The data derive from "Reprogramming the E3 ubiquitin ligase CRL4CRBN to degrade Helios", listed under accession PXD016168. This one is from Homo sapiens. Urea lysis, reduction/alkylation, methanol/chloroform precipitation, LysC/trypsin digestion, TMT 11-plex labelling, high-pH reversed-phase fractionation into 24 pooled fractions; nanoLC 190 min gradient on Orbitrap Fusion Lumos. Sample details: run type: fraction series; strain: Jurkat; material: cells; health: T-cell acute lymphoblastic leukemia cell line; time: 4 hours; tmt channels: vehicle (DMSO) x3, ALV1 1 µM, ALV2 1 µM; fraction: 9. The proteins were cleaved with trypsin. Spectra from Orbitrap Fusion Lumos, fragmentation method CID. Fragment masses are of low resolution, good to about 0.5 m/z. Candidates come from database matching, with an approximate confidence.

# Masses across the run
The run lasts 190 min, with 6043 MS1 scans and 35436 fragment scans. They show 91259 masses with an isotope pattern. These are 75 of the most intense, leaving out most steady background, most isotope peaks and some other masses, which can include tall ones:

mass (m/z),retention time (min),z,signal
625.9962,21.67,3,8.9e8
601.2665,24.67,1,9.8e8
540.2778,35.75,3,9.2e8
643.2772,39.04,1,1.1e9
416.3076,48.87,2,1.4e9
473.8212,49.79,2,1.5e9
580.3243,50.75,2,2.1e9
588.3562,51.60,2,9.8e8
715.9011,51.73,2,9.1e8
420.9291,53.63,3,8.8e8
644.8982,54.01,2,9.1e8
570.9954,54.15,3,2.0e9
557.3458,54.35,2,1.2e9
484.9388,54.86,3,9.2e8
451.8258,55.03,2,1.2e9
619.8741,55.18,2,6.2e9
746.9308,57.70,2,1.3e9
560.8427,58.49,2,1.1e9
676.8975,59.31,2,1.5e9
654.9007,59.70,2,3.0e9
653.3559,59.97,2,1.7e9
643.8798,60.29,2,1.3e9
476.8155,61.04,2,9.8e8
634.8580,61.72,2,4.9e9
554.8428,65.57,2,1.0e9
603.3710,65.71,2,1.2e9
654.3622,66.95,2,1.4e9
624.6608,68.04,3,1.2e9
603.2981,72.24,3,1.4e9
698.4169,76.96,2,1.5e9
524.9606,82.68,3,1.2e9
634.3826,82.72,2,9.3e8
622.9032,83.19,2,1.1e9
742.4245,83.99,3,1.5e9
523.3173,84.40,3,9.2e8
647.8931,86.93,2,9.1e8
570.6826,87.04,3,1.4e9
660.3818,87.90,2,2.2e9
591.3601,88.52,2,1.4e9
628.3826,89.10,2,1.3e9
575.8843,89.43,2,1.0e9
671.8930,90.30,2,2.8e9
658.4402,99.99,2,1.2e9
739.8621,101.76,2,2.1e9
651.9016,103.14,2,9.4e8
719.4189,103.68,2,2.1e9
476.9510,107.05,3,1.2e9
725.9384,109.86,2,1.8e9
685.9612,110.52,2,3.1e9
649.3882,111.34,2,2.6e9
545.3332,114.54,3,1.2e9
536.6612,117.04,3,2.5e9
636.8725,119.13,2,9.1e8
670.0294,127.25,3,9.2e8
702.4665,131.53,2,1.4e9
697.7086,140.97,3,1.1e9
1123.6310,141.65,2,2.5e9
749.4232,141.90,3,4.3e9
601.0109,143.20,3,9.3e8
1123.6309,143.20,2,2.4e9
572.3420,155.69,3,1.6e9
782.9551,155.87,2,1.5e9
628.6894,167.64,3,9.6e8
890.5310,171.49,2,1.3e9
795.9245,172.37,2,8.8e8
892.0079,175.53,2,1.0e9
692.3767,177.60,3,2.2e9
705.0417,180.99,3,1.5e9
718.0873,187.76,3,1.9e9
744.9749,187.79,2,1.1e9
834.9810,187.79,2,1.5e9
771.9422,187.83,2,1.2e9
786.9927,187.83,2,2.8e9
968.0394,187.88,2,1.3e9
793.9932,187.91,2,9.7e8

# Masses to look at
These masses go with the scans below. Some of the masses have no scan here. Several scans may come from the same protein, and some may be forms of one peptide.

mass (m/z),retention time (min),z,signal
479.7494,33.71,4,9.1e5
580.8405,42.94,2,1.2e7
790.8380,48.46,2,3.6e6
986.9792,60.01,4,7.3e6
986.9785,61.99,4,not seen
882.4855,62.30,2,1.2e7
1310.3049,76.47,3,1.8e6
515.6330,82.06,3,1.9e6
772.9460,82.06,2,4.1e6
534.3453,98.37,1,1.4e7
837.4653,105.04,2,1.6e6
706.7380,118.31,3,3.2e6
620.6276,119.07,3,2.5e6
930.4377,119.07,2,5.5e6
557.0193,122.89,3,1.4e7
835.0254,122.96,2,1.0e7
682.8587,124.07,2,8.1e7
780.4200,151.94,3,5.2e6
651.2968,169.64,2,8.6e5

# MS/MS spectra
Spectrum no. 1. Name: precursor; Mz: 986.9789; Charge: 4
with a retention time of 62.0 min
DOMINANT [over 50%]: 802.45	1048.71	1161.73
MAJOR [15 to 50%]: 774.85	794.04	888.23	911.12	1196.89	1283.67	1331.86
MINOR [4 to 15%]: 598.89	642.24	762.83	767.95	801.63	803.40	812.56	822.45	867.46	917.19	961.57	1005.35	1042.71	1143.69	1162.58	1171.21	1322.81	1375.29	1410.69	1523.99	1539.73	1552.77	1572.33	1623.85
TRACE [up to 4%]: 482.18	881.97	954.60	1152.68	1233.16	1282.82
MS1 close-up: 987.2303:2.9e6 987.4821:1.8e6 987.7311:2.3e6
Fragment ions:
m/z 1048.71: y21++
m/z 1161.73: y23++
m/z 802.45: b7+
m/z 794.04: y16++
m/z 1331.86: y27++
m/z 774.85: y23+++
m/z 888.23: y27+++
m/z 1196.89: y37+++ or y24++
m/z 1283.67: b12+
m/z 911.12: y18++
m/z 803.40: b7+ M+1
m/z 867.46: y17++
m/z 1375.29: y28++
m/z 1623.85: b16+
m/z 1042.71: y32-H2O+++
m/z 598.89: b11++
m/z 812.56: b16++
m/z 1171.21: b23-H2O++
m/z 917.19: y28+++
m/z 1572.33: y32++
m/z 1552.77: b15+
m/z 1410.69: y29++
m/z 1322.81: y27-H2O++
m/z 1523.99: y31++
m/z 1005.35: y20++
m/z 1152.68: y23-H2O++
Peptide matches: {"(+229.16)-AGQGTSAPPEASPTAAPESSTSFPPAPTSGM(+15.99)SHPPPAAR": 0.90}
From: UV excision repair protein RAD23 homolog A (RAD23A, P54725)

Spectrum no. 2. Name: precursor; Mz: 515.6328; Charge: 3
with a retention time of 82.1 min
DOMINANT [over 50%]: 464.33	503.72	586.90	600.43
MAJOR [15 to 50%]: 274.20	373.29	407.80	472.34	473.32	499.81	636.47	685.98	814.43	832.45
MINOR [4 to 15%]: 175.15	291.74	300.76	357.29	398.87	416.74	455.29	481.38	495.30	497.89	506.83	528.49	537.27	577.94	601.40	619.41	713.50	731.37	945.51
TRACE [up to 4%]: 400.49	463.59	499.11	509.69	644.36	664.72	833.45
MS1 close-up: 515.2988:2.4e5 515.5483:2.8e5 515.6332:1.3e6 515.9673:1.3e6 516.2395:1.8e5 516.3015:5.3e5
Fragment ions:
m/z 464.33: b7-H2O++
m/z 600.43: y5+
m/z 586.90: b9++
m/z 636.47: b10++
m/z 373.29: y3+
m/z 472.34: y4+
m/z 407.80: y7++
m/z 685.98: b11++
m/z 499.81: y9-H2O++
m/z 832.45: b6+
m/z 274.20: y2+
m/z 814.43: b6-H2O+ or y7+
m/z 713.50: y6+
m/z 537.27: b8++
m/z 357.29: y6++
m/z 416.74: b6++
m/z 601.40: y5+ M+1
m/z 175.15: y1+
m/z 398.87: y7-H2O++
m/z 945.51: b7+
m/z 300.76: y5++
m/z 528.49: b8-H2O++
m/z 577.94: b9-H2O++
m/z 731.37: b5+
m/z 455.29: y4-NH3+
m/z 644.36: b4+
m/z 833.45: b6+ M+1
m/z 509.69: precursor-H2O+++
Peptide matches: {"(+229.16)-AVEDSTLQVVVR": 0.99}
From: Kinesin-like protein KIF18B (KIF18B, Q86Y91)

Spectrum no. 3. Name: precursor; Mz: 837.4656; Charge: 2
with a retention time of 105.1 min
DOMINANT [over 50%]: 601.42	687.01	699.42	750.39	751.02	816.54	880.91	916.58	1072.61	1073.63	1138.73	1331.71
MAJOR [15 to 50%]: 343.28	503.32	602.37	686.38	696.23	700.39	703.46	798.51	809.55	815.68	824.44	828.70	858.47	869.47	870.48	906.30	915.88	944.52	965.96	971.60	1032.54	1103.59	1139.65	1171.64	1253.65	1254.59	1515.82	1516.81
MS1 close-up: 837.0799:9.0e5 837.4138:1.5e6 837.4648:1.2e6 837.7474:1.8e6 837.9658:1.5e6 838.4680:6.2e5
Fragment ions:
m/z 1331.71: y11+
m/z 1072.61: y9+
m/z 816.54: b5+
m/z 601.42: y5+
m/z 828.70: precursor-H2O++
m/z 503.32: b2+
m/z 703.46: b4+
m/z 798.51: b5-H2O+
m/z 944.52: b6+
m/z 858.47: y7+
m/z 1171.64: y10+
m/z 971.60: y8+
m/z 343.28: b1+
Peptide matches: {"(+229.16)-LC(+57.02)VTIQEANQLR": 0.99}
From: Sodium channel and clathrin linker 1 (SCLT1, Q96NL6)

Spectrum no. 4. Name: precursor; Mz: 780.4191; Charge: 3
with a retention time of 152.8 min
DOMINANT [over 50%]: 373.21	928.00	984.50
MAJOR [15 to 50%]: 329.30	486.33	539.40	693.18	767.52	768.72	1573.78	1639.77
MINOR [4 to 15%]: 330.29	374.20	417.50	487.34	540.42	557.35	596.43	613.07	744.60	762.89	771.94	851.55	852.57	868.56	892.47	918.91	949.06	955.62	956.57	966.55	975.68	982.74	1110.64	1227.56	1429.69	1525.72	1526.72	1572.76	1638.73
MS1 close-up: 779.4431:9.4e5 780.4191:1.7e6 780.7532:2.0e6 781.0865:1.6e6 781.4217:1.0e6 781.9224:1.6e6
Fragment ions:
m/z 984.50: b17++
m/z 373.21: y3+
m/z 486.33: y4+
m/z 329.30: b1+
m/z 767.52: y7+
m/z 693.18: b11++
m/z 539.40: b3+
m/z 487.34: y4+ M+1
m/z 374.20: y3+ M+1
m/z 982.74: b8+
m/z 557.35: y5+
m/z 1572.76: b13+
m/z 744.60: y13++
m/z 955.62: y9+
m/z 613.07: b10++
m/z 868.56: y8+
m/z 596.43: b4+
m/z 1110.64: b9+
Peptide matches: {"(+229.16)-VPLGPSAMQNC(+57.02)STPLALPTR": 0.99}
From: Kinesin-like protein KIF18B (KIF18B, Q86Y91)

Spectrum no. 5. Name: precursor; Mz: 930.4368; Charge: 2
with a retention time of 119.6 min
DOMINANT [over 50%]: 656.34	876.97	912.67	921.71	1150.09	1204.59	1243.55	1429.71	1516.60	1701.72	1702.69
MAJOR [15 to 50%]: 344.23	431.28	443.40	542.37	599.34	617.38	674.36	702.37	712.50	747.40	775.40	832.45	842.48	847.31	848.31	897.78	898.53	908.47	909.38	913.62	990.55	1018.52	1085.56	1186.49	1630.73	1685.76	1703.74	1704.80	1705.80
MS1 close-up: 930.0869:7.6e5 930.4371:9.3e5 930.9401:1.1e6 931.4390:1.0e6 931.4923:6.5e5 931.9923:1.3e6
Fragment ions:
m/z 921.71: precursor-H2O++
m/z 1243.55: y11+
m/z 1516.60: y13+
m/z 1429.71: y12+
m/z 1204.59: b9+
m/z 656.34: y5+
m/z 1085.56: y9+
m/z 1018.52: b7+
m/z 832.45: b6+
m/z 599.34: b3-H2O+
m/z 431.28: b2+
m/z 542.37: y4+
m/z 1186.49: y10+
m/z 344.23: b1+
m/z 1685.76: b13+
m/z 842.48: y7+
m/z 674.36: b4+
m/z 617.38: b3+
m/z 775.40: b5+
m/z 747.40: a5+
Peptide matches: {"(+229.16)-NSWGTGWGENGYFR": 0.99}
From: Dipeptidyl peptidase 1 (CTSC, P53634)

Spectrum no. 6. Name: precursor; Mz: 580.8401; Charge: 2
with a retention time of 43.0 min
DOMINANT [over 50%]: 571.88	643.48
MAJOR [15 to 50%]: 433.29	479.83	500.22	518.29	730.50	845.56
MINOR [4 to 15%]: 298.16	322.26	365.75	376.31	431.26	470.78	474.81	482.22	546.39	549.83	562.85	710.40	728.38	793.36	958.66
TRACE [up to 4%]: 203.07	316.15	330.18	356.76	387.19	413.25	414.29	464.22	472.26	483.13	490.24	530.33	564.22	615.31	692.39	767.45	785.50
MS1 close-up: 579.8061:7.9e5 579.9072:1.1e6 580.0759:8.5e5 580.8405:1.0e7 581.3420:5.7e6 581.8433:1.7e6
Fragment ions:
m/z 643.48: y4+
m/z 571.88: precursor-H2O++
m/z 518.29: b5+
m/z 433.29: y2+
m/z 730.50: y5+
m/z 500.22: b5-H2O+
m/z 479.83: y7++
m/z 845.56: y6+
m/z 431.26: b4+
m/z 470.78: y7-H2O++
m/z 728.38: b7+
m/z 376.31: y1+
m/z 298.16: b3-H2O+
m/z 546.39: y3+
m/z 365.75: y5++
m/z 322.26: y4++
m/z 710.40: b7-H2O+
m/z 958.66: y7+
m/z 316.15: b3+
m/z 785.50: b8+
m/z 413.25: b4-H2O+
m/z 356.76: y5-H2O++
m/z 490.24: a5+
m/z 530.33: y8++
m/z 203.07: b2+
m/z 615.31: b6+
m/z 767.45: b8-H2O+
Peptide matches: {"TTLDSPLGK(+229.16)": 0.99}
From: Methylated-DNA--protein-cysteine methyltransferase (MGMT, P16455)

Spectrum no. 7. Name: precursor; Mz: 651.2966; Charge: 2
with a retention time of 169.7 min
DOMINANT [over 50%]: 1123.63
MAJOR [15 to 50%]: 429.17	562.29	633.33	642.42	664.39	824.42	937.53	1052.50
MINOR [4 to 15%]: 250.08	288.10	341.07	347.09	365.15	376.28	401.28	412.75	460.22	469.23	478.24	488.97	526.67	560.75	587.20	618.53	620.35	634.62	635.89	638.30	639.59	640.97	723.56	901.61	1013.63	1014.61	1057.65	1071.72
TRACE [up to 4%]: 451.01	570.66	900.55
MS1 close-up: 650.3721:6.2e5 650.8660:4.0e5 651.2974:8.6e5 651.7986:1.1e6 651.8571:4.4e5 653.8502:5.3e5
Fragment ions:
m/z 1123.63: b7+
m/z 937.53: b5+
m/z 1052.50: b6+
m/z 642.42: precursor-H2O++
m/z 824.42: b4+ or y6+
m/z 664.39: b3+
m/z 365.15: y3+
m/z 250.08: y2+
m/z 638.30: y5+
m/z 478.24: y4+ or b2+
m/z 620.35: y5-H2O+
m/z 347.09: y3-H2O+
Peptide matches: {"(+229.16)-FTWC(+57.02)LDAC(+57.02)": 0.99}
From: Negative elongation factor B (NELFB, Q8WX92)

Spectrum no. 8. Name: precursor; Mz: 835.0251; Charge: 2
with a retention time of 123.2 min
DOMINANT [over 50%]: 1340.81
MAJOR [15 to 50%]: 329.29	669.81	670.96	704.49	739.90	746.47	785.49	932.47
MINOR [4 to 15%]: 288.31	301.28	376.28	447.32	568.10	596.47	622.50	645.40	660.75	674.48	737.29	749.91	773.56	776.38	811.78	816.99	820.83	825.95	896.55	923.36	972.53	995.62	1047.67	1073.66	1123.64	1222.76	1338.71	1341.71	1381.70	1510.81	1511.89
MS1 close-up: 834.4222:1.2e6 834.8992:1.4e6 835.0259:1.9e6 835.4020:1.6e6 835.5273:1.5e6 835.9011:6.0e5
Fragment ions:
m/z 1340.81: y11+
m/z 670.96: y11++
m/z 329.29: b1+
m/z 447.32: y2+
m/z 674.48: y4+
m/z 773.56: y5+
m/z 1073.66: y8+
m/z 596.47: b4+
m/z 1341.71: y11+ M+1
m/z 301.28: a1+
m/z 825.95: precursor-H2O++
m/z 896.55: b7+
m/z 995.62: b8+
m/z 1222.76: b10+
m/z 1123.64: b9+
m/z 376.28: y1+
m/z 972.53: y7+
m/z 622.50: y10++
Peptide matches: {"(+229.16)-VPGLTQAVQVAK(+229.16)": 0.99}
From: Kinesin-like protein KIF18B (KIF18B, Q86Y91)

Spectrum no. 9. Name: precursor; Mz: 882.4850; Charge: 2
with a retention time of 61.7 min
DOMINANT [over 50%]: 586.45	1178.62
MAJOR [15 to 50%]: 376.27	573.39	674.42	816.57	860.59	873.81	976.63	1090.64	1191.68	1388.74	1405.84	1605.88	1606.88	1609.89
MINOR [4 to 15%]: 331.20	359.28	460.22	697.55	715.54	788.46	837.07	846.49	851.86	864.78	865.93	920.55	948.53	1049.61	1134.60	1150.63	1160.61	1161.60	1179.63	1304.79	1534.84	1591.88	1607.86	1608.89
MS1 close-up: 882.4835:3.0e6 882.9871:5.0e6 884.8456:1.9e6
Fragment ions:
m/z 586.45: y3+
m/z 1178.62: b8+
m/z 873.81: precursor-H2O++
m/z 1191.68: y8+
m/z 376.27: y1+
m/z 1090.64: y7+
m/z 1388.74: b10+
m/z 1405.84: y10+
m/z 573.39: b3+
m/z 816.57: y5+
m/z 674.42: b4+
m/z 976.63: y6+
m/z 460.22: b2+
m/z 1049.61: b7+
m/z 788.46: b5+
m/z 1304.79: y9+
m/z 359.28: b1+
m/z 948.53: b6+
m/z 715.54: y4+
m/z 1160.61: b8-H2O+
m/z 1150.63: a8+
m/z 697.55: y4-H2O+
m/z 1179.63: b8+ M+1
m/z 331.20: a1+
m/z 920.55: a6+
Peptide matches: {"(+229.16)-ETLTNC(+57.02)TEPLK(+229.16)": 0.99}
From: Negative elongation factor B (NELFB, Q8WX92)

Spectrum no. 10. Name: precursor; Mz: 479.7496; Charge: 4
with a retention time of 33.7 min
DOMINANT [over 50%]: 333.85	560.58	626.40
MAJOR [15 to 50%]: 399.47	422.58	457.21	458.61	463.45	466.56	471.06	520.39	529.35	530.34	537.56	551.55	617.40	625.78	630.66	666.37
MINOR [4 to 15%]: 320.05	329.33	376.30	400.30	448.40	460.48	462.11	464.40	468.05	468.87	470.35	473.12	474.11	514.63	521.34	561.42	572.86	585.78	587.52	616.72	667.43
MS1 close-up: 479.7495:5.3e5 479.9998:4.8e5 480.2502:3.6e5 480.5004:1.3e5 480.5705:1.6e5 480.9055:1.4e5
Fragment ions:
m/z 560.58: y8++
m/z 333.85: b4++
m/z 630.66: b9++
m/z 466.56: b10+++
m/z 520.39: y3+
m/z 463.45: y2+ or y10+++
m/z 529.35: b3+
m/z 399.47: b5++
m/z 625.78: y9++
m/z 666.37: b4+
m/z 537.56: b7++
m/z 530.34: b3+ M+1
m/z 329.33: y4++
m/z 376.30: y1+
m/z 521.34: y3+ M+1
m/z 667.43: b4+ M+1
m/z 400.30: b2+
Peptide matches: {"(+229.16)-AVEHMFEGEHGSK(+229.16)": 0.99}
From: Spindlin-2A (SPIN2A, Q99865) (or a close relative)

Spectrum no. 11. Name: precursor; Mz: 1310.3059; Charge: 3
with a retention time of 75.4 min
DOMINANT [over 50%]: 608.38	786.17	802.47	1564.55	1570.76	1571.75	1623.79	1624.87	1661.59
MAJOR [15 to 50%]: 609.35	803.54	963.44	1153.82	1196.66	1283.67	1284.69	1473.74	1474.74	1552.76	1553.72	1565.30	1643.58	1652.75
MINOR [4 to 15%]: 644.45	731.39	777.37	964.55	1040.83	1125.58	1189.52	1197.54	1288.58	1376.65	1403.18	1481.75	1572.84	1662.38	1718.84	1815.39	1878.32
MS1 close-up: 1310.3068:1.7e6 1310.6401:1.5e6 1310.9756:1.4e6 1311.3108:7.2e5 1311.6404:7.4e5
Against scan 1, this peptide measures about 15.99 Da lighter. Shared peaks include scan 1's b7+, b12+, b15+ and b16+. Moved by the same mass, divided by the ion's charge: that scan's y16++ to 786.17, y21++ to 1040.83, y23++ to 1153.82, y32++ to 1564.55.
Fragment ions:
m/z 786.17: y16++
m/z 1570.76: y16+
m/z 1571.75: y16+ M+1
m/z 1661.59: b33++
m/z 608.38: y6+
m/z 1564.55: y32++
m/z 1623.79: b16+
m/z 1624.87: b16+ M+1
m/z 802.47: b7+
m/z 1153.82: y23++
m/z 1283.67: b12+
m/z 1552.76: b15+
m/z 1652.75: b33-NH3++ or b33-H2O++
m/z 1196.66: b11+
m/z 609.35: y6+ M+1
m/z 1473.74: y15+
m/z 963.44: y9+
m/z 803.54: b7+ M+1
m/z 1284.69: b12+ M+1
m/z 1643.58: y34++
m/z 1474.74: y15+ M+1
m/z 731.39: b6+
m/z 1481.75: b14+
m/z 1040.83: y21++
m/z 1197.54: b11+ M+1
m/z 1878.32: b38++
m/z 1189.52: y24++
m/z 644.45: b5+
m/z 1125.58: b10+
m/z 1376.65: y14+
m/z 964.55: y9+ M+1
m/z 1288.58: y13-NH3+
Peptide matches: {"(+229.16)-AGQGTSAPPEASPTAAPESSTSFPPAPTSGMSHPPPAAR": 0.90}
From: UV excision repair protein RAD23 homolog A (RAD23A, P54725)

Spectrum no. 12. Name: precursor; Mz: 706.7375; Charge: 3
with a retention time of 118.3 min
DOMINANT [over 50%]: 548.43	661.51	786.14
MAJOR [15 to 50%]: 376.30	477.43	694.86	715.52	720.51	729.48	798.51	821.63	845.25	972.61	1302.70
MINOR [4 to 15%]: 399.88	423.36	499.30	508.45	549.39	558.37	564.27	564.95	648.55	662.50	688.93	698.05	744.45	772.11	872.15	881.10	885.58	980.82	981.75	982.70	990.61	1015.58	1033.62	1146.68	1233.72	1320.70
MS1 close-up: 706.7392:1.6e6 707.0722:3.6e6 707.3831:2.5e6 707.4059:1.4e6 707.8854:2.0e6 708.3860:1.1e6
Fragment ions:
m/z 548.43: y3+
m/z 786.14: b12++
m/z 661.51: y4+
m/z 729.48: b11++
m/z 821.63: b13++
m/z 720.51: b11-H2O++
m/z 477.43: y2+
m/z 376.30: y1+
m/z 972.61: y7+
m/z 798.51: y5+
m/z 1302.70: b10-H2O+
m/z 772.11: y12-H2O++
m/z 1320.70: b10+
m/z 423.36: b5++
m/z 564.95: b8-H2O++
m/z 399.88: y5++
m/z 1233.72: b9+
m/z 872.15: b14++ or y14-H2O++
m/z 1015.58: b7-H2O+
m/z 549.39: y3+ M+1
m/z 558.37: b3+
m/z 885.58: y6+
m/z 1146.68: b8+
m/z 1033.62: b7+
m/z 744.45: b4+
m/z 662.50: y4+ M+1
m/z 881.10: y14++
m/z 508.45: b7-H2O++
Peptide matches: {"(+229.16)-QSIWTSTISSHLATK(+229.16)": 0.99}
From: Dihydropteridine reductase (QDPR, P09417)

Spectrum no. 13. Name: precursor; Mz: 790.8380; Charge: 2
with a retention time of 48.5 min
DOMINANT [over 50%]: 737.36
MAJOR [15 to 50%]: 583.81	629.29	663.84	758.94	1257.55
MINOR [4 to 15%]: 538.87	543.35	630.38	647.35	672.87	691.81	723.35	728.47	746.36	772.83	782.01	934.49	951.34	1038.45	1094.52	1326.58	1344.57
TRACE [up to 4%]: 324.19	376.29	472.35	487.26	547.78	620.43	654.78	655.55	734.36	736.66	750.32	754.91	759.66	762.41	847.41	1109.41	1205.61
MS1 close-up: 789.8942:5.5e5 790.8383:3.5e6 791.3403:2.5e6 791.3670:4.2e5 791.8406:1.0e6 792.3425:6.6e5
Fragment ions:
m/z 629.29: y5-H2O+
m/z 1257.55: b9+
m/z 543.35: b3+
m/z 1344.57: b10+
m/z 630.38: b4+
m/z 782.01: precursor-H2O++
m/z 934.49: b7+
m/z 1094.52: b8+
m/z 951.34: y8+
m/z 1326.58: b10-H2O+
m/z 1038.45: y9+
m/z 647.35: y5+
m/z 324.19: y3+
m/z 487.26: y4+
m/z 847.41: b6+
m/z 472.35: b2+
m/z 762.41: a5+
m/z 734.36: y6+
m/z 1109.41: y10+
Peptide matches: {"(+229.16)-NQASC(+57.02)GSC(+57.02)YSFA": 0.99}
From: Dipeptidyl peptidase 1 (CTSC, P53634)

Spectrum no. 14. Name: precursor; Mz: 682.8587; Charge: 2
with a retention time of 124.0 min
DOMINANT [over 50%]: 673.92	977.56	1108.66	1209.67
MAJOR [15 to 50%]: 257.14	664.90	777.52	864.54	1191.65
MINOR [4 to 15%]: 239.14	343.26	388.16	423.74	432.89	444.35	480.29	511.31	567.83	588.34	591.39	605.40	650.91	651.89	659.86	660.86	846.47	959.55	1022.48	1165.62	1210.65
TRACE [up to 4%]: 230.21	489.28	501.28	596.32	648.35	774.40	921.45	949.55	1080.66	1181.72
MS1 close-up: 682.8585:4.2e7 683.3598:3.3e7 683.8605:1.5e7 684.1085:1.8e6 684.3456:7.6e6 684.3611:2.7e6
Fragment ions:
m/z 1209.67: b9+
m/z 1108.66: b8+
m/z 977.56: b7+
m/z 673.92: precursor-H2O++
m/z 777.52: b5+
m/z 864.54: b6+
m/z 1191.65: b9-H2O+
m/z 257.14: y2+
m/z 846.47: b6-H2O+
m/z 588.34: y5+
m/z 959.55: b7-H2O+
m/z 388.16: y3+
m/z 239.14: y2-H2O+
m/z 1210.65: b9+ M+1
m/z 1022.48: y9+
m/z 591.39: b3+
m/z 444.35: b2+
m/z 343.26: b1+
m/z 921.45: y8+
m/z 501.28: y4+
m/z 774.40: y7+
m/z 1181.72: a9+
m/z 949.55: a7+
m/z 648.35: b4+
m/z 1080.66: a8+
Peptide matches: {"(+229.16)-LTFGESLMTH": 0.99}
From: Bleomycin hydrolase (BLMH, Q13867)

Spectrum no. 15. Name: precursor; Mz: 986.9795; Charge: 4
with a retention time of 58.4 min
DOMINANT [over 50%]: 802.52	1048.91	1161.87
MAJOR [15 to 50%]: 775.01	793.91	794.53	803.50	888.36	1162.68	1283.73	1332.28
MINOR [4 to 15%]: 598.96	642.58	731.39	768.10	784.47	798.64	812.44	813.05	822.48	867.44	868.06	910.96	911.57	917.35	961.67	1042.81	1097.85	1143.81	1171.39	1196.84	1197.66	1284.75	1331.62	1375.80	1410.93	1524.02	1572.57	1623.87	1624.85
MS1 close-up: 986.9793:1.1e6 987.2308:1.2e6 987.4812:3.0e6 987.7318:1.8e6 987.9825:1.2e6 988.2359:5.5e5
The same precursor as scan 1, but 4 min earlier. The peaks in common include that scan's y23++, y23+++, y27++, y27+++, y28+++, y29++, y31++ and y32++.
Fragment ions:
m/z 1048.91: y21++ or y32+++
m/z 1161.87: y23++
m/z 802.52: b7+
m/z 775.01: y23+++
m/z 888.36: y27+++
m/z 793.91: y16++
m/z 1283.73: b12+
m/z 803.50: b7+ M+1
m/z 1331.62: y27++
m/z 1196.84: b11+ or y37+++
m/z 1623.87: b16+
m/z 867.44: y17++
m/z 1171.39: b23-H2O++
m/z 812.44: b16++
m/z 910.96: y18++
m/z 1284.75: b12+ M+1
m/z 1624.85: b16+ M+1
m/z 822.48: y25+++
m/z 642.58: b12++
m/z 917.35: y28+++
m/z 1572.57: y32++
m/z 1410.93: y29++
m/z 1524.02: y31++
m/z 731.39: b6+
m/z 598.96: b11++
m/z 798.64: y24+++
m/z 784.47: b7-H2O+
Peptide matches: {"(+229.16)-AGQGTSAPPEASPTAAPESSTSFPPAPTSGM(+15.99)SHPPPAAR": 0.90}
From: UV excision repair protein RAD23 homolog A (RAD23A, P54725)

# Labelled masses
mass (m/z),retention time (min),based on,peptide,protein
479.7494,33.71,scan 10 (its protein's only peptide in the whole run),(+229.16)-AVEHMFEGEHGSK(+229.16),SPIN2A (or a close relative) (rests on one peptide)
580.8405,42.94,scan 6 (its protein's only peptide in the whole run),TTLDSPLGK(+229.16),MGMT (rests on one peptide)
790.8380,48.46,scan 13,(+229.16)-NQASC(+57.02)GSC(+57.02)YSFA,CTSC
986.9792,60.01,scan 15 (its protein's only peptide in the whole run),(+229.16)-AGQGTSAPPEASPTAAPESSTSFPPAPTSGM(+15.99)SHPPPAAR,RAD23A (rests on one peptide)
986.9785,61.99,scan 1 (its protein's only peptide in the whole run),(+229.16)-AGQGTSAPPEASPTAAPESSTSFPPAPTSGM(+15.99)SHPPPAAR,RAD23A (rests on one peptide)
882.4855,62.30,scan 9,(+229.16)-ETLTNC(+57.02)TEPLK(+229.16),NELFB
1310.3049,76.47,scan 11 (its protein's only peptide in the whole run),(+229.16)-AGQGTSAPPEASPTAAPESSTSFPPAPTSGMSHPPPAAR,RAD23A (rests on one peptide)
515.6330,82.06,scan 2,(+229.16)-AVEDSTLQVVVR,KIF18B
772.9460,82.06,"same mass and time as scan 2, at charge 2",(+229.16)-AVEDSTLQVVVR,KIF18B
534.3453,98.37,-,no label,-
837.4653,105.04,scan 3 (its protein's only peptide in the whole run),(+229.16)-LC(+57.02)VTIQEANQLR,SCLT1 (rests on one peptide)
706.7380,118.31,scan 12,(+229.16)-QSIWTSTISSHLATK(+229.16),QDPR
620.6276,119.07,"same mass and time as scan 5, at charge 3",(+229.16)-NSWGTGWGENGYFR,CTSC
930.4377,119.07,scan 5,(+229.16)-NSWGTGWGENGYFR,CTSC
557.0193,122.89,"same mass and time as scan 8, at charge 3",(+229.16)-VPGLTQAVQVAK(+229.16),KIF18B
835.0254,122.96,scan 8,(+229.16)-VPGLTQAVQVAK(+229.16),KIF18B
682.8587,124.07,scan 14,(+229.16)-LTFGESLMTH,BLMH
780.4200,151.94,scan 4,(+229.16)-VPLGPSAMQNC(+57.02)STPLALPTR,KIF18B
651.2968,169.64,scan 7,(+229.16)-FTWC(+57.02)LDAC(+57.02),NELFB

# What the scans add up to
- Scans 2, 4 and 8: 3 peptides of Kinesin-like protein KIF18B (KIF18B, Q86Y91). These scans cover residues 2-13, 238-249 and 699-718 of its 852 residues.
- Scans 5 and 13: 2 peptides of Dipeptidyl peptidase 1 (CTSC, P53634). These scans cover residues 251-262 and 427-440 of its 463 residues.
- Scans 7 and 9: 2 peptides of Negative elongation factor B (NELFB, Q8WX92). These scans cover residues 18-28 and 262-269 of its 580 residues.